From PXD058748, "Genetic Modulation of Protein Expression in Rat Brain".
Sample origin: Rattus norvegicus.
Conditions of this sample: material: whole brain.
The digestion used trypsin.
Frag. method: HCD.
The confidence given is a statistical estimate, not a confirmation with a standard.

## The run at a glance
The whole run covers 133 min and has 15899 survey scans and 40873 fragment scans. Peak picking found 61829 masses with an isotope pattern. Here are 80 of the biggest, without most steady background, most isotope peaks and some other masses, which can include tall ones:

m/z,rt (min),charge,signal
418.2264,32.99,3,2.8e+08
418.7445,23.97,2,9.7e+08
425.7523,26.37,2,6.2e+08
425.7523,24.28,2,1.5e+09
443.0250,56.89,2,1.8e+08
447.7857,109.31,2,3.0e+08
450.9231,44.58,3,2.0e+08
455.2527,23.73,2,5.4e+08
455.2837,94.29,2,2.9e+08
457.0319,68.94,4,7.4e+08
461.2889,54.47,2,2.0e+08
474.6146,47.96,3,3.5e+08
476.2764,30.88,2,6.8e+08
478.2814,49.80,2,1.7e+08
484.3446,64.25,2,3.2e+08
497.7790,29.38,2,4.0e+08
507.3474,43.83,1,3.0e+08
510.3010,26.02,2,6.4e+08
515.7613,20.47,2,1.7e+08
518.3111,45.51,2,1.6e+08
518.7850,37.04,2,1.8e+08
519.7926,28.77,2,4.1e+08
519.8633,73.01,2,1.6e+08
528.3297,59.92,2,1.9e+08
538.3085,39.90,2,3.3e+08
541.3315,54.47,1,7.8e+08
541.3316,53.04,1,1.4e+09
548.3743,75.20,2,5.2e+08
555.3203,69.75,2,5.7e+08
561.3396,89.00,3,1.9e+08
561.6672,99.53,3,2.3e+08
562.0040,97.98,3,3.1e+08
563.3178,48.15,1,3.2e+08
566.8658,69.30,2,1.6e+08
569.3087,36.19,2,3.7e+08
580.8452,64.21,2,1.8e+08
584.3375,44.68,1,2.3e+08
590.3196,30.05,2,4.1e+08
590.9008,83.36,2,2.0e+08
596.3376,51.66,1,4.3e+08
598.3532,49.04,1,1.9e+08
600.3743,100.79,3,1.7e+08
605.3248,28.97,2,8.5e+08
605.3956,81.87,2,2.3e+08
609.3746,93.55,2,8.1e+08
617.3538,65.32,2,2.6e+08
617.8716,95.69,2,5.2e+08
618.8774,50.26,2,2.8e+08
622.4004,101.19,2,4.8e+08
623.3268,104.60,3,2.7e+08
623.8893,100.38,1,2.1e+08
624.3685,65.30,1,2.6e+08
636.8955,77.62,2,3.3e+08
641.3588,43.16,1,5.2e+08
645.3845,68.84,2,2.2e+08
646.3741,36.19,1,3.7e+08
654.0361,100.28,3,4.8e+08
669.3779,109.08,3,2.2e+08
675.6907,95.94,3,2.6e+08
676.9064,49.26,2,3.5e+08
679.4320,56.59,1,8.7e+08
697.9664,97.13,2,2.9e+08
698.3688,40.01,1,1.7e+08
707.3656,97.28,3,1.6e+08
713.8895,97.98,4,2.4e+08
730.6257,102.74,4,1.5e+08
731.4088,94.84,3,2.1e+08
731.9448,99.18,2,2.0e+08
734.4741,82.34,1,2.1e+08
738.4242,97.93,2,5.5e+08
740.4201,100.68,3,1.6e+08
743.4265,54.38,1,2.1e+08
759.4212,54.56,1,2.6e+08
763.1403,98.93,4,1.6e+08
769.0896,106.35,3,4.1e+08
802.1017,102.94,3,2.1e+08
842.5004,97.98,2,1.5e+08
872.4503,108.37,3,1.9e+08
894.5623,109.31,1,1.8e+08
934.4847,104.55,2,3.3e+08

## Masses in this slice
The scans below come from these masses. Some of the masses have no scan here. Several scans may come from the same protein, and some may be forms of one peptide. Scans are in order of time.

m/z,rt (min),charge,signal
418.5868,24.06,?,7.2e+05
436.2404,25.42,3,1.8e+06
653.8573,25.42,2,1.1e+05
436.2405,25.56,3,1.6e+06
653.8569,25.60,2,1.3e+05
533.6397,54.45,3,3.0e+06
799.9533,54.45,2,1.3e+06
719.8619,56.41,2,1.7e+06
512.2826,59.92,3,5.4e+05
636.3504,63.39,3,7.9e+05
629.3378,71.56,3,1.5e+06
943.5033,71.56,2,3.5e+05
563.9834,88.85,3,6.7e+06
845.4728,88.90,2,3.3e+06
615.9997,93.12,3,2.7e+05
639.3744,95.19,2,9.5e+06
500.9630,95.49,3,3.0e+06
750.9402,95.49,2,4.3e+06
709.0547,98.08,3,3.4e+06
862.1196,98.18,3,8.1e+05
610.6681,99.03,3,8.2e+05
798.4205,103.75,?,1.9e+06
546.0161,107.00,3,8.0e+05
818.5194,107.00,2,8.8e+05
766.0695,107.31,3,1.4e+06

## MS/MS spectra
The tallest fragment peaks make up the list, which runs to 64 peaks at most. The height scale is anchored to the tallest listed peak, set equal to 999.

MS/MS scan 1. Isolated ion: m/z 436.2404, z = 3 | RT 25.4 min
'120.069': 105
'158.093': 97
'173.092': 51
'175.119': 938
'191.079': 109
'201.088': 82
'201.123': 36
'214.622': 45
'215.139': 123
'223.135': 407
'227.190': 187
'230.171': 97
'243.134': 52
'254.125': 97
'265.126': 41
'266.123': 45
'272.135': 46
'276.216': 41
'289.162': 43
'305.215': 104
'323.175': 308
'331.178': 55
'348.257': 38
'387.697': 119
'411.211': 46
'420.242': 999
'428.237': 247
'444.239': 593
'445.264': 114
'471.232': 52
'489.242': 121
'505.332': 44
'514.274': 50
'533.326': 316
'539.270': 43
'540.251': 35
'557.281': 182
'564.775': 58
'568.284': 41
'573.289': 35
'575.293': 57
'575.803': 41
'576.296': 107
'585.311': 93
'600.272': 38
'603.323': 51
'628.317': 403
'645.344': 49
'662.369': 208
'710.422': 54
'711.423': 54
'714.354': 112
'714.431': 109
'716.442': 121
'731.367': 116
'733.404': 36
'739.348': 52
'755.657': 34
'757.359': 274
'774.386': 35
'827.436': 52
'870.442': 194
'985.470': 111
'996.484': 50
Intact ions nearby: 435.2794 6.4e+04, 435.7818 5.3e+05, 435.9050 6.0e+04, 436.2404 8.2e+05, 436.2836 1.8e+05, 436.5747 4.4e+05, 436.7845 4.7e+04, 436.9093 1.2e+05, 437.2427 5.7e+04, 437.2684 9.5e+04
Annotation: {"175.119": "y1+", "445.264": "y3+", "223.135": "y3++", "645.344": "y5+", "323.175": "y5++", "774.386": "y6+", "387.697": "y6++", "444.239": "y7++", "420.242": "b1+", "533.326": "b2+", "662.369": "b3+", "733.404": "b4+", "158.093": "y1-NH3+", "428.237": "y3-NH3+", "214.622": "y3-NH3++", "557.281": "y4-NH3+", "628.317": "y5-NH3+", "757.359": "y6-NH3+", "870.442": "y7-NH3+", "505.332": "a2+", "173.092": "int. EA-CO", "201.088": "int. EA", "215.139": "int. LE-CO", "243.134": "int. LE", "471.232": "int. AENR", "305.215": "cleaved tag"}
ID: [TMTpro]-DLEAENRR
Match confidence: confident

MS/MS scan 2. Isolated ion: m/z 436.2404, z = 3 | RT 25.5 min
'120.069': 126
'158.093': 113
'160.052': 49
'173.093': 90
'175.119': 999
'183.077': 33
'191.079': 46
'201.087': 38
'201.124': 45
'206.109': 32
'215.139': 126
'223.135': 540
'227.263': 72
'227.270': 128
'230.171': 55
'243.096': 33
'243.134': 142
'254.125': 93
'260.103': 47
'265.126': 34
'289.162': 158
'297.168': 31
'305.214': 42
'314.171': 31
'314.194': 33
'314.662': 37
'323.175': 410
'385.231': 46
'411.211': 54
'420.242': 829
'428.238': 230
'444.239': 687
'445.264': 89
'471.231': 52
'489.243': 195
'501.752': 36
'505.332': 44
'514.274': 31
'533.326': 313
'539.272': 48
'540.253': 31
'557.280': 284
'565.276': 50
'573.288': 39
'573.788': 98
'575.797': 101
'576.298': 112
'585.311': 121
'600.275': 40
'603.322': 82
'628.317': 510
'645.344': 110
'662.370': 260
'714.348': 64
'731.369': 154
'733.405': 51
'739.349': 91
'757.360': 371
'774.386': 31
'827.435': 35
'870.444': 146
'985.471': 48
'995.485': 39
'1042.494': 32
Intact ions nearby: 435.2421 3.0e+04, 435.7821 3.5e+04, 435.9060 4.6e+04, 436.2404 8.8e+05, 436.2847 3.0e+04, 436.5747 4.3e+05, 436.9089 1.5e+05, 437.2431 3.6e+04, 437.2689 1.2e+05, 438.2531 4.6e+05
The same precursor as scan 1 and at about the same time. Shared peaks include scan 1's b4+, y1+, y3+, y3++, y5+, y5++, y6+ and y7++.
Annotation: {"175.119": "y1+", "445.264": "y3+", "223.135": "y3++", "645.344": "y5+", "323.175": "y5++", "774.386": "y6+", "444.239": "y7++", "420.242": "b1+", "533.326": "b2+", "662.370": "b3+", "733.405": "b4+", "158.093": "y1-NH3+", "314.194": "y2-NH3+", "428.238": "y3-NH3+", "557.280": "y4-NH3+", "628.317": "y5-NH3+", "314.171": "y5-H2O++", "314.662": "y5-NH3++", "757.360": "y6-NH3+", "870.444": "y7-NH3+", "505.332": "a2+", "173.093": "int. EA-CO", "183.077": "int. EA-H2O", "201.087": "int. EA", "215.139": "int. LE-CO", "243.134": "int. LE", "471.231": "int. AENR", "305.214": "cleaved tag"}
ID: [TMTpro]-DLEAENRR
Match confidence: confident

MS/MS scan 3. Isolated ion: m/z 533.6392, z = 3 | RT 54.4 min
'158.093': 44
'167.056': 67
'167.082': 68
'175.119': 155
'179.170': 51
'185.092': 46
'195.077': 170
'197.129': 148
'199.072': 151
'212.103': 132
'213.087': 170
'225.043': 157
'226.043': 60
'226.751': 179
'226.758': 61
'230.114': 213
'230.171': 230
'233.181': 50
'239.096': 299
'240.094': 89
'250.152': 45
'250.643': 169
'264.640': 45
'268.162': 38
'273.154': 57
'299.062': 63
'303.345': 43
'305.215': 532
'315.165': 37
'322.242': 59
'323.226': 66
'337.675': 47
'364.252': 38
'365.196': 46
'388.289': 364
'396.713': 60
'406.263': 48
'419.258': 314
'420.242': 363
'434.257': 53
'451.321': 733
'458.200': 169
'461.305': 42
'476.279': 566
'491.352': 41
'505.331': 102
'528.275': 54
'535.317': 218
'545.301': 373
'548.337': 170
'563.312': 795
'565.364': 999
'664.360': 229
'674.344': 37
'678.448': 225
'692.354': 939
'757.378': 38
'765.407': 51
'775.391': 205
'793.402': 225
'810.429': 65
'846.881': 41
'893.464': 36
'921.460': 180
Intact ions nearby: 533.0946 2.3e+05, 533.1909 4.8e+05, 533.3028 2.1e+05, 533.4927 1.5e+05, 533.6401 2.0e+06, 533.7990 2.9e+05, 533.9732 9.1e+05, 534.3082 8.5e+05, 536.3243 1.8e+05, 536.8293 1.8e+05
Annotation: {"451.321": "y1+", "565.364": "y2+", "678.448": "y3+", "419.258": "b1+", "476.279": "b2+", "563.312": "b3+", "692.354": "b4+", "793.402": "b5+", "921.460": "b6+", "548.337": "y2-NH3+", "545.301": "b3-H2O+", "674.344": "b4-H2O+", "775.391": "b5-H2O+", "535.317": "a3+", "664.360": "a4+", "765.407": "a5+", "893.464": "a6+", "212.103": "int. TQ-H2O", "230.114": "int. TQ", "305.215": "cleaved tag"}
ID: [TMTpro]-NGSETQLNK[TMTpro]
Match confidence: confident

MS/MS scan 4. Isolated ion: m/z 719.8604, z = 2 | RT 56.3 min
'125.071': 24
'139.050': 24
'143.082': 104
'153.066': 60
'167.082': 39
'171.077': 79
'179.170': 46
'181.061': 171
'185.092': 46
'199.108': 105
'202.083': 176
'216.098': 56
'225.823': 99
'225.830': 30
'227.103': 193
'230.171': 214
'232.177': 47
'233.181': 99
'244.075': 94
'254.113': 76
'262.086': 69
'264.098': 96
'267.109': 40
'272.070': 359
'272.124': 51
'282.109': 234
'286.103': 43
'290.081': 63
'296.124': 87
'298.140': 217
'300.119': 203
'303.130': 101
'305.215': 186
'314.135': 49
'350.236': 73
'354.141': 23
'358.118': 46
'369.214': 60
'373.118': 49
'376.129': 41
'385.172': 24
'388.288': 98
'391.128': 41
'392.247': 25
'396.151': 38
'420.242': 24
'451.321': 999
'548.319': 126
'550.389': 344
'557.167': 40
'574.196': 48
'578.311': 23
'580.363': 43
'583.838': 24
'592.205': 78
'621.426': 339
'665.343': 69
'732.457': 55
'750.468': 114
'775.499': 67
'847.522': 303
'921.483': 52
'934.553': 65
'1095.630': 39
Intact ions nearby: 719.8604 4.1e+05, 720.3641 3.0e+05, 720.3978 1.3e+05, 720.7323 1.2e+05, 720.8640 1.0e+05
Annotation: {"451.321": "y1+", "550.389": "y2+", "621.426": "y3+", "750.468": "y4+", "847.522": "y5+", "934.553": "y6+", "290.081": "b2+", "391.128": "b3+", "592.205": "b5+", "732.457": "y4-H2O+", "272.070": "b2-H2O+", "373.118": "b3-H2O+", "574.196": "b5-H2O+", "262.086": "a2+", "167.082": "int. SP-H2O", "185.092": "int. SP", "199.108": "int. PE-CO", "202.083": "int. NS", "216.098": "int. TN", "227.103": "int. PE", "296.124": "int. SPE-H2O", "298.140": "int. PEA", "303.130": "int. TNS", "314.135": "int. SPE", "358.118": "int. C[Carbamidomethyl]TN-H2O", "376.129": "int. C[Carbamidomethyl]TN", "385.172": "int. SPEA", "305.215": "cleaved tag"}
ID: [Acetyl]-SC[Carbamidomethyl]TNSPEAVK[TMTpro]
Match confidence: confident

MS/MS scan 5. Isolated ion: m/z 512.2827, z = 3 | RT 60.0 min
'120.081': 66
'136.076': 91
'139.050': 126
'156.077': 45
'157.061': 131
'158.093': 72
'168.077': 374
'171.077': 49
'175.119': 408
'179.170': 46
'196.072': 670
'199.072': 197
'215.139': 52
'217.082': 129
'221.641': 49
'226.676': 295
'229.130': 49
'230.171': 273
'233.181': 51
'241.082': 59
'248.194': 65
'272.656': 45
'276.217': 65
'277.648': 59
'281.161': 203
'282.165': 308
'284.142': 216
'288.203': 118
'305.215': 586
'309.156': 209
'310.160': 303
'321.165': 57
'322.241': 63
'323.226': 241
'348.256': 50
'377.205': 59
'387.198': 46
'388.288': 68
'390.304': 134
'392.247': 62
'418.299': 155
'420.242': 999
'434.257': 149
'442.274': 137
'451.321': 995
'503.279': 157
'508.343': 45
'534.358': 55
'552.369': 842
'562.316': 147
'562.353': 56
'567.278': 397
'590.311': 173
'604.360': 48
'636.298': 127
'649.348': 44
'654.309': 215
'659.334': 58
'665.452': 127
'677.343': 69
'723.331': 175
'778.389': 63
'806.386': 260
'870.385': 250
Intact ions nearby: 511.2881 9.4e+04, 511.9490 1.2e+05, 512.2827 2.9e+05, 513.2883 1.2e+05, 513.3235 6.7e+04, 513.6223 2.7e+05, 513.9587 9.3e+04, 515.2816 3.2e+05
Annotation: {"451.321": "y1+", "552.369": "y2+", "665.452": "y3+", "420.242": "b1+", "567.278": "b2+", "654.309": "b3+", "870.385": "b5+", "534.358": "y2-H2O+", "503.279": "b2-CH4SO+", "590.311": "b3-CH4SO+", "636.298": "b3-H2O+", "677.343": "b4-CH4SO+", "723.331": "b4-H2O+", "806.386": "b5-CH4SO+", "392.247": "a1+", "305.215": "cleaved tag"}
ID: [TMTpro]-DM[Oxidation]SSELTK[TMTpro]
Match confidence: confident

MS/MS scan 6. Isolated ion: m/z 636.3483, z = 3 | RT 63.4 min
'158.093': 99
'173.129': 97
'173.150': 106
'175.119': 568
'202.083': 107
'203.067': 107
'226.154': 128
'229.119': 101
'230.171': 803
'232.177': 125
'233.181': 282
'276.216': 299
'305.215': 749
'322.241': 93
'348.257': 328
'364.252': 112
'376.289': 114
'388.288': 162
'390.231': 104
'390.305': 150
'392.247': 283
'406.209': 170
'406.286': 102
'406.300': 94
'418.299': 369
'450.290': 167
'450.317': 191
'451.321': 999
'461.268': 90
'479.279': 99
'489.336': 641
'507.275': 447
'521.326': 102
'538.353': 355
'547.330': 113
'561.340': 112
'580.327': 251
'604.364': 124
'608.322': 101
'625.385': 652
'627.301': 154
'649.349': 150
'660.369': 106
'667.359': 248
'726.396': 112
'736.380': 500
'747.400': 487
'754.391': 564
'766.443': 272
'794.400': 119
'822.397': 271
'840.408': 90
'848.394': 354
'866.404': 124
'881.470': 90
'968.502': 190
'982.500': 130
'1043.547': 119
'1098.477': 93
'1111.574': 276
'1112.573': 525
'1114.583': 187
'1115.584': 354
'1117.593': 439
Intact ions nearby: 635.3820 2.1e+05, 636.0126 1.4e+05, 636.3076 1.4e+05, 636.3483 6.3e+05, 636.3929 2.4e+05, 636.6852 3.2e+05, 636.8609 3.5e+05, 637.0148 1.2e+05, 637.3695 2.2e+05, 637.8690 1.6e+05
Annotation: {"451.321": "y1+", "538.353": "y2+", "625.385": "y3+", "392.247": "b1+", "479.279": "b2+", "580.327": "b3+", "667.359": "b4+", "754.391": "b5+", "982.500": "b7+", "521.326": "y2-NH3+", "461.268": "b2-H2O+", "649.349": "b4-H2O+", "736.380": "b5-H2O+", "364.252": "a1+", "726.396": "a5+", "305.215": "cleaved tag"}
ID: [TMTpro]-SSTSSIDSNVSSK[TMTpro]
Match confidence: confident

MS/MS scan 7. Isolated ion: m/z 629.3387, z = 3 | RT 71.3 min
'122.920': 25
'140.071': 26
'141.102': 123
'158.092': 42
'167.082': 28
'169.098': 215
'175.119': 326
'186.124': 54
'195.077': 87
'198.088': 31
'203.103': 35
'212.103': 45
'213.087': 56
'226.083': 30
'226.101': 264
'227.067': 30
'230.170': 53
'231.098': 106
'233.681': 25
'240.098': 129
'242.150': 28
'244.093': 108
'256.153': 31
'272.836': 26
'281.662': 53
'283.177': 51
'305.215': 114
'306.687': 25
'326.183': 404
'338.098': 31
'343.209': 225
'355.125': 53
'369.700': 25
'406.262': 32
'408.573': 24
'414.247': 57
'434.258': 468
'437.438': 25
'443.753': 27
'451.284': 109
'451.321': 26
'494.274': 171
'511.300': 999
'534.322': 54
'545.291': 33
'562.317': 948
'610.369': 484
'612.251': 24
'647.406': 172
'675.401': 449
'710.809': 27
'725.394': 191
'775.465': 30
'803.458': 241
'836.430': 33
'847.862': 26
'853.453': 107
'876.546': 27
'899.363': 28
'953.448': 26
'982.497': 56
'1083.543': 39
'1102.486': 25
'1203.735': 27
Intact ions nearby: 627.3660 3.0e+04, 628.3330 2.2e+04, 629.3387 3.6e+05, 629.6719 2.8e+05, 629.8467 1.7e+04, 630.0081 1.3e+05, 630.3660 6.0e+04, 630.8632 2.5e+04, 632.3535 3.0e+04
Annotation: {"175.119": "y1+", "343.209": "y3+", "414.247": "y4+", "511.300": "y5+", "256.153": "y5++", "610.369": "y6+", "725.394": "y7+", "853.453": "y8+", "982.497": "y9+", "1083.543": "y10+", "434.258": "b1+", "562.317": "b2+", "675.401": "b3+", "803.458": "b4+", "158.092": "y1-NH3+", "326.183": "y3-NH3+", "494.274": "y5-NH3+", "836.430": "y8-NH3+", "545.291": "b2-NH3+", "406.262": "a1+", "534.322": "a2+", "647.406": "a3+", "775.465": "a4+", "141.102": "int. PA-CO", "169.098": "int. PA", "203.103": "int. TE-CO", "213.087": "int. TE-H2O", "231.098": "int. TE", "242.150": "int. QL", "244.093": "int. QD", "305.215": "cleaved tag"}
ID: [TMTpro]-EQLQTEQDVPAPAR
Match confidence: confident

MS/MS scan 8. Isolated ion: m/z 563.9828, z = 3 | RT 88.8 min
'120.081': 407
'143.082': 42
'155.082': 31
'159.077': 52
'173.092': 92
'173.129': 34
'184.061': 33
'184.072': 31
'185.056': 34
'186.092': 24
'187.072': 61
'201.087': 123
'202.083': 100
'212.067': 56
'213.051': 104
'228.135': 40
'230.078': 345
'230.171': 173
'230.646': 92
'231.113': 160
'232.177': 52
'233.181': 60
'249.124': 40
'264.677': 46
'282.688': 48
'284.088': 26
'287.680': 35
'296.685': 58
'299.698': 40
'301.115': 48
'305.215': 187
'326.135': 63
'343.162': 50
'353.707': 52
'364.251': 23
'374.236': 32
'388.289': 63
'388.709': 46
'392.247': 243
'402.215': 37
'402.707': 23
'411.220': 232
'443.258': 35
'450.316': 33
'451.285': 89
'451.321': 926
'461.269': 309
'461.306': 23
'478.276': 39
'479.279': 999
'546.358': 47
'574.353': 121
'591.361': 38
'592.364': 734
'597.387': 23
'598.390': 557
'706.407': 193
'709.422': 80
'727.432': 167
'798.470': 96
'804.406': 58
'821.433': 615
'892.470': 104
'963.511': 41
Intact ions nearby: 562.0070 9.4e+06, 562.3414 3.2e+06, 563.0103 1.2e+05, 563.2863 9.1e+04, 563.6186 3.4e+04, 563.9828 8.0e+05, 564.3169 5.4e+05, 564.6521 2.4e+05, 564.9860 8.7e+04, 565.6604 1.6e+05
Annotation: {"451.321": "y1+", "598.390": "y2+", "299.698": "y2++", "727.432": "y3+", "798.470": "y4+", "392.247": "b1+", "479.279": "b2+", "592.364": "b3+", "706.407": "b4+", "821.433": "b5+", "892.470": "b6+", "963.511": "b7+", "709.422": "y3-H2O+", "461.269": "b2-H2O+", "574.353": "b3-H2O+", "804.406": "b5-NH3+", "364.251": "a1+", "451.285": "a2+", "143.082": "int. AA", "159.077": "int. DA-CO", "173.092": "int. AE-CO", "187.072": "int. DA", "201.087": "int. AE", "202.083": "int. ND-CO", "228.135": "int. IN", "230.078": "int. ND", "301.115": "int. NDA", "343.162": "int. IND", "120.081": "immonium F", "305.215": "cleaved tag"}
ID: [TMTpro]-SSINDAAEFK[TMTpro]
Match confidence: confident

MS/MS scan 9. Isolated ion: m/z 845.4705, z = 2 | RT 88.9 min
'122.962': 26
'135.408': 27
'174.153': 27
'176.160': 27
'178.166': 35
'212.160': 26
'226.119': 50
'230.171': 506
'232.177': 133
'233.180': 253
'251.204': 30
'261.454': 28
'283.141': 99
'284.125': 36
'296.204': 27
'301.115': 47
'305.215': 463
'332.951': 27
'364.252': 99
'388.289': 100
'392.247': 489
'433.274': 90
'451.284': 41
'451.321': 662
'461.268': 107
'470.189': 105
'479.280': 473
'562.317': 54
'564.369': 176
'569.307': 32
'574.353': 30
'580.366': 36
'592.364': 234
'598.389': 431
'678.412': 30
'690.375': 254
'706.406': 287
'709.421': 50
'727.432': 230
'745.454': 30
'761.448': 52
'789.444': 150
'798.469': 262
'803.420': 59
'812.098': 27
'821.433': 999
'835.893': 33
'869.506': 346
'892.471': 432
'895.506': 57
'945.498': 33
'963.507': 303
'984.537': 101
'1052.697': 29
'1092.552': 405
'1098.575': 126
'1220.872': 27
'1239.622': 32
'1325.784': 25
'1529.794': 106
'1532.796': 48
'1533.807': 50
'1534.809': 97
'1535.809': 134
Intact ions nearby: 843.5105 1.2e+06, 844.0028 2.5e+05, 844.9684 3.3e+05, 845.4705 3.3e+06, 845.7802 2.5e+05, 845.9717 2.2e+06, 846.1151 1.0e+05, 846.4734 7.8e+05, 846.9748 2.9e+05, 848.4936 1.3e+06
Same neutral mass as scan 8, in a different charge state and at about the same time. Shared peaks include scan 8's b4+, b5+, b6+, b7+, y1+, y2+, y3+ and y4+.
Annotation: {"451.321": "y1+", "598.389": "y2+", "727.432": "y3+", "798.469": "y4+", "869.506": "y5+", "984.537": "y6+", "1098.575": "y7+", "392.247": "b1+", "479.280": "b2+", "592.364": "b3+", "706.406": "b4+", "821.433": "b5+", "892.471": "b6+", "963.507": "b7+", "1092.552": "b8+", "1239.622": "b9+", "709.421": "y3-H2O+", "461.268": "b2-H2O+", "574.353": "b3-H2O+", "803.420": "b5-H2O+", "945.498": "b7-H2O+", "364.252": "a1+", "451.284": "a2+", "564.369": "a3+", "678.412": "a4+", "301.115": "int. NDA", "305.215": "cleaved tag"}
ID: [TMTpro]-SSINDAAEFK[TMTpro]
Match confidence: confident

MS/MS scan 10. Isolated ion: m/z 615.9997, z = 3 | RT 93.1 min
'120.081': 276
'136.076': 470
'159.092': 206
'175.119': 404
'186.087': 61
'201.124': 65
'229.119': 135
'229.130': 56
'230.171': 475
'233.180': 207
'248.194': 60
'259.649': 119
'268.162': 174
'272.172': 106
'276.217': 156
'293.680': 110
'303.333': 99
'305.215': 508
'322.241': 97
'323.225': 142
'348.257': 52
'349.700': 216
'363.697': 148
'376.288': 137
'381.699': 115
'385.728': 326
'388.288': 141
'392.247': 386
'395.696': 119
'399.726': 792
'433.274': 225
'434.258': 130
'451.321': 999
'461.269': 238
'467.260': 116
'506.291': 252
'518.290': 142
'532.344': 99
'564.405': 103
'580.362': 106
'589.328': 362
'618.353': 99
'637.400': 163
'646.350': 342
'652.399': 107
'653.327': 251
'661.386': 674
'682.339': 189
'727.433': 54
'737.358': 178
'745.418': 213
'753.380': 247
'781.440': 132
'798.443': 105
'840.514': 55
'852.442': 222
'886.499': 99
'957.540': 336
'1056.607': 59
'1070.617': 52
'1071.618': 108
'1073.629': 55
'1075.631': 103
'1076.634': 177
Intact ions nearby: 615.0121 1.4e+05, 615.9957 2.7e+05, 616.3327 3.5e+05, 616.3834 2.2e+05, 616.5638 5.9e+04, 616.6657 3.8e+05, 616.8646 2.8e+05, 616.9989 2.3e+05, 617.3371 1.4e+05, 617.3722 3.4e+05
Annotation: {"175.119": "y1+", "886.499": "y8+", "957.540": "y9+", "1056.607": "y10+", "506.291": "b3+", "653.327": "b4+", "395.696": "b5++", "229.130": "y2-NH3+", "589.328": "b4-CH4SO+", "305.215": "cleaved tag"}
ID: [TMTpro]-GSGM[Oxidation]HVAEELVAVAR
Match confidence: fairly confident

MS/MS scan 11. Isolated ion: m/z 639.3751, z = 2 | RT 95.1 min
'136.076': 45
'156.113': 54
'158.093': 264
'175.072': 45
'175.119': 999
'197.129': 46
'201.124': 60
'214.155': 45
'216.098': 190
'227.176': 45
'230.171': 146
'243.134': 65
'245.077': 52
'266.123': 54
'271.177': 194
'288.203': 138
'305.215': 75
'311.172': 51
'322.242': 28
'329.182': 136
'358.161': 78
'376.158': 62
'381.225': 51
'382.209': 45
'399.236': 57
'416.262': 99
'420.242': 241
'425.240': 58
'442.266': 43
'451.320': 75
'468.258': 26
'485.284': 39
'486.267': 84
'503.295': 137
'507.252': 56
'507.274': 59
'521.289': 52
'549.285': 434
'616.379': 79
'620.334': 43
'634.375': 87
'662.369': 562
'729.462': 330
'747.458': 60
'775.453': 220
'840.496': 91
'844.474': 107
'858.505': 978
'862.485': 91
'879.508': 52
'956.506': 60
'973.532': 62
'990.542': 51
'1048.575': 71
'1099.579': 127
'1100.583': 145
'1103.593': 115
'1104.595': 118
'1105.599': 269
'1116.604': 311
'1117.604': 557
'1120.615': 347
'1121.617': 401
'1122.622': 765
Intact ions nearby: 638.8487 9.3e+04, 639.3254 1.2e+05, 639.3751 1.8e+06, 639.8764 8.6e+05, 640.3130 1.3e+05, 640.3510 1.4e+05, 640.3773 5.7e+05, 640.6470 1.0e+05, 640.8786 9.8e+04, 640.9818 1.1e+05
Annotation: {"175.119": "y1+", "288.203": "y2+", "416.262": "y3+", "503.295": "y4+", "616.379": "y5+", "729.462": "y6+", "858.505": "y7+", "420.242": "b1+", "549.285": "b2+", "662.369": "b3+", "775.453": "b4+", "862.485": "b5+", "990.542": "b6+", "158.093": "y1-NH3+", "271.177": "y2-NH3+", "399.236": "y3-NH3+", "485.284": "y4-H2O+", "486.267": "y4-NH3+", "840.496": "y7-H2O+", "844.474": "b5-H2O+", "521.289": "a2+", "634.375": "a3+", "747.458": "a4+", "201.124": "int. LS", "216.098": "int. SQ", "227.176": "int. LL", "243.134": "int. EL", "311.172": "int. LSQ-H2O", "329.182": "int. LSQ", "442.266": "int. LLSQ", "305.215": "cleaved tag"}
ID: [TMTpro]-DELLSQIR
Match confidence: confident

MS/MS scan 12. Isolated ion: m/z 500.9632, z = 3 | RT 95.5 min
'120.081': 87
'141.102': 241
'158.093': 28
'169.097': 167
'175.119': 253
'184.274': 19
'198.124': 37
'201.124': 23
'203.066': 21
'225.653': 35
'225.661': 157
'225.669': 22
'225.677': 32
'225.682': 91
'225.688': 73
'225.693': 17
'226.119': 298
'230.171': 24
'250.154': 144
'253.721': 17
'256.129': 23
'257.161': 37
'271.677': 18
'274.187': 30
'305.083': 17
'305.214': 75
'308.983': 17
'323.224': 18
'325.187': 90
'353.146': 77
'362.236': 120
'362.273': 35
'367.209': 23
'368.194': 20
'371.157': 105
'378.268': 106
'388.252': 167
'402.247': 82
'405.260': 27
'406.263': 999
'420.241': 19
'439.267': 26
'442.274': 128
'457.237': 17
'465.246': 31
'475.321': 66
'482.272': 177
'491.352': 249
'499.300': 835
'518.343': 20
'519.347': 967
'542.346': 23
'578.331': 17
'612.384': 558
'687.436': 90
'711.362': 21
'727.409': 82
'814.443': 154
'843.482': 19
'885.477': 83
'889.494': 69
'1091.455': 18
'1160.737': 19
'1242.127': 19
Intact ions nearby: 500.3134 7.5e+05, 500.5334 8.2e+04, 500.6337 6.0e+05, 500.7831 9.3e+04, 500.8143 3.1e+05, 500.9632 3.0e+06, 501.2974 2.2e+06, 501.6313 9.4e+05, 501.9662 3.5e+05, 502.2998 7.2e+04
Annotation: {"175.119": "y1+", "274.187": "y2+", "402.247": "y3+", "499.300": "y4+", "250.154": "y4++", "612.384": "y5+", "727.409": "y6+", "814.443": "y7+", "885.477": "y8+", "406.263": "b1+", "519.347": "b2+", "687.436": "b4+", "889.494": "b6+", "158.093": "y1-NH3+", "257.161": "y2-NH3+", "482.272": "y4-NH3+", "378.268": "a1+", "491.352": "a2+", "141.102": "int. PA-CO", "169.097": "int. PA", "198.124": "int. PQ-CO", "203.066": "int. SD", "226.119": "int. PQ", "256.129": "int. PAS", "325.187": "int. PQV", "371.157": "int. PASD", "305.214": "cleaved tag"}
ID: [TMTpro]-TIPASDLPQVR
Match confidence: confident

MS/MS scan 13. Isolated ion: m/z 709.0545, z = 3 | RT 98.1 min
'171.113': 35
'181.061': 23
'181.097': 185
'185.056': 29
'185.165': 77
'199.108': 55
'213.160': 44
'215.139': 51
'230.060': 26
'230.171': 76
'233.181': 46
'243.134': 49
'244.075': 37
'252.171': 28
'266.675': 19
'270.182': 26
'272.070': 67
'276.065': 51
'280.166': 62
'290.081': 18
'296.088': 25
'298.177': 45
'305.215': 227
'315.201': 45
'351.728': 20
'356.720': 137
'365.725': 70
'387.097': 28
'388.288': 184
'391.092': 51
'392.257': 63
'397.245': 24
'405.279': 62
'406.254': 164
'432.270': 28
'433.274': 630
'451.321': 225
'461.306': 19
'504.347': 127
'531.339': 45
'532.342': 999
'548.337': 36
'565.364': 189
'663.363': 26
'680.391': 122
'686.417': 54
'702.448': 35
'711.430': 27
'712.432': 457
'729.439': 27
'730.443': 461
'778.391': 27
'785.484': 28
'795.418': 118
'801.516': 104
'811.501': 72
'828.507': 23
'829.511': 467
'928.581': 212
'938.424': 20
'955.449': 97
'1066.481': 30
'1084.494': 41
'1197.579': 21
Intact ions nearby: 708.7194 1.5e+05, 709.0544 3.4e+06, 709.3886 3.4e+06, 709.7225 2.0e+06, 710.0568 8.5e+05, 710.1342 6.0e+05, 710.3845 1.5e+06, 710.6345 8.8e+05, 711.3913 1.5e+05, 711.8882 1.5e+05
Annotation: {"451.321": "y1+", "565.364": "y2+", "680.391": "y3+", "795.418": "y4+", "955.449": "y5+", "1084.494": "y6+", "1197.579": "y7+", "433.274": "b1+", "532.342": "b2+", "730.443": "b4+", "829.511": "b5+", "928.581": "b6+", "548.337": "y2-NH3+", "663.363": "y3-NH3+", "778.391": "y4-NH3+", "938.424": "y5-NH3+", "1066.481": "y6-H2O+", "712.432": "b4-H2O+", "811.501": "b5-H2O+", "405.279": "a1+", "504.347": "a2+", "702.448": "a4+", "801.516": "a5+", "171.113": "int. PT-CO", "181.097": "int. PT-H2O", "185.165": "int. VI-CO", "199.108": "int. PT", "213.160": "int. VI", "215.139": "int. IE-CO", "243.134": "int. IE", "272.070": "int. EC[Carbamidomethyl]-H2O", "276.065": "int. C[Carbamidomethyl]D", "280.166": "int. VPT-H2O", "290.081": "int. EC[Carbamidomethyl]", "298.177": "int. VPT", "391.092": "int. C[Carbamidomethyl]DD", "397.245": "int. VPTV", "305.215": "cleaved tag"}
ID: [TMTpro]-QVPTVVIEC[Carbamidomethyl]DDNK[TMTpro]
Match confidence: confident

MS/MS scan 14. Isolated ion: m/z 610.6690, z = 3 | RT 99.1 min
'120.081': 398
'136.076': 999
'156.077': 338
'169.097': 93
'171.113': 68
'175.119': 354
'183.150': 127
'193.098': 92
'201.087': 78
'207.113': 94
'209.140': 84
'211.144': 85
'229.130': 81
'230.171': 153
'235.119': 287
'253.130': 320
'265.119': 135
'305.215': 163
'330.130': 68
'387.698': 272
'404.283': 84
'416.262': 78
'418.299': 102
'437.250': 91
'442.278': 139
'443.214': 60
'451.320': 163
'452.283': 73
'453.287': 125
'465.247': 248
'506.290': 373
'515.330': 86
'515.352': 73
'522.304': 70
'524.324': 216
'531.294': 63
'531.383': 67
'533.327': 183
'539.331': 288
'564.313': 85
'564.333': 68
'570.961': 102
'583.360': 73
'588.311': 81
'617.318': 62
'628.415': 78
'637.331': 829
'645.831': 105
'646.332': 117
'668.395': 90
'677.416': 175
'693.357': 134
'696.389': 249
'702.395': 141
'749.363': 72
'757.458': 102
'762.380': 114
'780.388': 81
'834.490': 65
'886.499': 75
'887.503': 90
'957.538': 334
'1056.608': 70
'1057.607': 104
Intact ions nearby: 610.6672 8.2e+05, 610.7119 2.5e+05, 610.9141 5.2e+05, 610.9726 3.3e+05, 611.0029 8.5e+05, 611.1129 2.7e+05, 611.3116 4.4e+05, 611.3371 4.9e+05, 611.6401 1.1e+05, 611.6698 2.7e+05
Relative to scan 10, the neutral mass is about 15.99 Da lighter. Shared peaks include that scan's b3+, y1+, y8+, y9+ and y10+. Moved by the same mass, divided by the ion's charge: that scan's b4+ to 637.331, b5++ to 387.698.
Annotation: {"175.119": "y1+", "416.262": "y4+", "515.330": "y5+", "628.415": "y6+", "757.458": "y7+", "886.499": "y8+", "957.538": "y9+", "1056.608": "y10+", "506.290": "b3+", "637.331": "b4+", "387.698": "b5++", "229.130": "y2-NH3+", "330.130": "int. AEE", "443.214": "int. AEEL", "305.215": "cleaved tag"}
ID: [TMTpro]-GSGMHVAEELVAVAR
Match confidence: confident

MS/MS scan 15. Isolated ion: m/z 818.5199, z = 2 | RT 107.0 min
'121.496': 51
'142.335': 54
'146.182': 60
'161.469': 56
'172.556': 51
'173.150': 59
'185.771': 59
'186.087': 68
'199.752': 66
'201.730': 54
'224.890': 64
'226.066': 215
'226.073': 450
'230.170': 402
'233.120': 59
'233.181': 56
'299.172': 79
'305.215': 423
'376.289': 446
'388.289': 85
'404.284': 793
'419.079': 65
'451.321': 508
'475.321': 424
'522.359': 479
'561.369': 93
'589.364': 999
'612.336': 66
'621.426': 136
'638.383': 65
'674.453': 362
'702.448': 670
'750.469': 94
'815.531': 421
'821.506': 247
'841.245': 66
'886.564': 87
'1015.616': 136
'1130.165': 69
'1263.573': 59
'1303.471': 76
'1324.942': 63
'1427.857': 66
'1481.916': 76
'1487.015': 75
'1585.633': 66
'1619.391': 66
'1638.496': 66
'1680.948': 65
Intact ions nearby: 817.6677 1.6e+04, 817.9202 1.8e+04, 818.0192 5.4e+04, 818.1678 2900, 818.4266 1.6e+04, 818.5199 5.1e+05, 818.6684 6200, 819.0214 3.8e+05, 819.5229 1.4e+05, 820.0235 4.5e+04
Annotation: {"451.321": "y1+", "522.359": "y2+", "621.426": "y3+", "750.469": "y4+", "821.506": "y5+", "404.284": "b1+", "475.321": "b2+", "589.364": "b3+", "702.448": "b4+", "815.531": "b5+", "886.564": "b6+", "1015.616": "b7+", "376.289": "a1+", "561.369": "a3+", "674.453": "a4+", "186.087": "int. AN", "299.172": "int. ANI", "305.215": "cleaved tag"}
ID: [TMTpro]-VANIIAEVAK[TMTpro]
Match confidence: confident

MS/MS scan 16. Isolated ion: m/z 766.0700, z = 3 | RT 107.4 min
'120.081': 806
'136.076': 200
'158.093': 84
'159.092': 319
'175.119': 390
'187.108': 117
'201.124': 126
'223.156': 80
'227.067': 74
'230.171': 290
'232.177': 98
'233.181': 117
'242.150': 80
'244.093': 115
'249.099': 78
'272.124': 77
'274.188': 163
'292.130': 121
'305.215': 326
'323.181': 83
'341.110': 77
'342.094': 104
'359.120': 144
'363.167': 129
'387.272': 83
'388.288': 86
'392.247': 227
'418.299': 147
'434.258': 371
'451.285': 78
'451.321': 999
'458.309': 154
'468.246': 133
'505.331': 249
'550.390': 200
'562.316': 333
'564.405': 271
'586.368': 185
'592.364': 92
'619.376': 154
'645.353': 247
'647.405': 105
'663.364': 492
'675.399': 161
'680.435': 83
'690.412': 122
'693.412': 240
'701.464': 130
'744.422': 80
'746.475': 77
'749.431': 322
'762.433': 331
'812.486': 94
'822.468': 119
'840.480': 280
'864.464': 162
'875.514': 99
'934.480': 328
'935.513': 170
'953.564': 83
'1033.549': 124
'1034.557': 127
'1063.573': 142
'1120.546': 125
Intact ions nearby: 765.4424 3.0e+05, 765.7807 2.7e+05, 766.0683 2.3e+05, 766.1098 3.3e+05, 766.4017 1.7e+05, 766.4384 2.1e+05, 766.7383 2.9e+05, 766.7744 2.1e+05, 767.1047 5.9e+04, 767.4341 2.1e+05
Annotation: {"175.119": "y1+", "274.188": "y2+", "387.272": "y3+", "458.309": "y4+", "586.368": "y5+", "749.431": "y6+", "935.513": "y7+", "1063.573": "y8+", "434.258": "b1+", "562.316": "b2+", "663.364": "b3+", "762.433": "b4+", "1120.546": "b7+", "158.093": "y1-NH3+", "645.353": "b3-H2O+", "744.422": "b4-H2O+", "359.120": "int. QDD", "363.167": "int. YQA", "136.076": "immonium Y", "159.092": "immonium W", "305.215": "cleaved tag"}
ID: [TMTpro]-EQTVQDDLQWYQALVR
Match confidence: confident

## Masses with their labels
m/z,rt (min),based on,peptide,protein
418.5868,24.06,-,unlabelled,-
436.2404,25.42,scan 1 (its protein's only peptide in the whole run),[TMTpro]-DLEAENRR,Rundc3a (rests on one peptide)
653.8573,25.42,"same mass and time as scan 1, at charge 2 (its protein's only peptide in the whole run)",[TMTpro]-DLEAENRR,Rundc3a (rests on one peptide)
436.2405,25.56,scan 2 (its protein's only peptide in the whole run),[TMTpro]-DLEAENRR,Rundc3a (rests on one peptide)
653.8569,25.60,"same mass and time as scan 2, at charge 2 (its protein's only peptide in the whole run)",[TMTpro]-DLEAENRR,Rundc3a (rests on one peptide)
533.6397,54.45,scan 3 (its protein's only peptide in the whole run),[TMTpro]-NGSETQLNK[TMTpro],Madd (rests on one peptide)
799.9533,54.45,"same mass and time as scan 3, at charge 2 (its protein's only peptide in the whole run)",[TMTpro]-NGSETQLNK[TMTpro],Madd (rests on one peptide)
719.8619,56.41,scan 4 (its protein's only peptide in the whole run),[Acetyl]-SC[Carbamidomethyl]TNSPEAVK[TMTpro],Mon2 (rests on one peptide)
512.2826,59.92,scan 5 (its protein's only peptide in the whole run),[TMTpro]-DM[Oxidation]SSELTK[TMTpro],Elmo2 (rests on one peptide)
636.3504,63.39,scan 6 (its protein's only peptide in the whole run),[TMTpro]-SSTSSIDSNVSSK[TMTpro],Nav3 (rests on one peptide)
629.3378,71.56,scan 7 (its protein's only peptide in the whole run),[TMTpro]-EQLQTEQDVPAPAR,Rnf170 (rests on one peptide)
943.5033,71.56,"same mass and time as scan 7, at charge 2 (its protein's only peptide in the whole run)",[TMTpro]-EQLQTEQDVPAPAR,Rnf170 (rests on one peptide)
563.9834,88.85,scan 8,[TMTpro]-SSINDAAEFK[TMTpro],Myo1d
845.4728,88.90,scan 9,[TMTpro]-SSINDAAEFK[TMTpro],Myo1d
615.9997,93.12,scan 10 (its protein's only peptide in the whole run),[TMTpro]-GSGM[Oxidation]HVAEELVAVAR,Ppm1f (rests on one peptide)
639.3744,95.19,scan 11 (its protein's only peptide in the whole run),[TMTpro]-DELLSQIR,Lrrfip2 (rests on one peptide)
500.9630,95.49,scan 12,[TMTpro]-TIPASDLPQVR,Myo1d
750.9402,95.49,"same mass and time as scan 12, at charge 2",[TMTpro]-TIPASDLPQVR,Myo1d
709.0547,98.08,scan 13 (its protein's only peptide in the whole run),[TMTpro]-QVPTVVIEC[Carbamidomethyl]DDNK[TMTpro],Phactr1 (rests on one peptide)
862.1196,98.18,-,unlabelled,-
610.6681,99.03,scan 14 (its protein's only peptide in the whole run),[TMTpro]-GSGMHVAEELVAVAR,Ppm1f (rests on one peptide)
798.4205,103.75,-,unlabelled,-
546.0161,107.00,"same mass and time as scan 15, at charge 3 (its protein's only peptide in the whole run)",[TMTpro]-VANIIAEVAK[TMTpro],Rap1gds1 (rests on one peptide)
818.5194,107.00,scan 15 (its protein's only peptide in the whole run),[TMTpro]-VANIIAEVAK[TMTpro],Rap1gds1 (rests on one peptide)
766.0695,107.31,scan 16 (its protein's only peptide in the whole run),[TMTpro]-EQTVQDDLQWYQALVR,Gpr158 (rests on one peptide)

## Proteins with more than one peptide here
- Scans 8, 9 and 12: 2 peptides of Unconventional myosin-Id (Myo1d, Q63357). These scans cover residues 239-248 and 791-801 of its 1006 residues.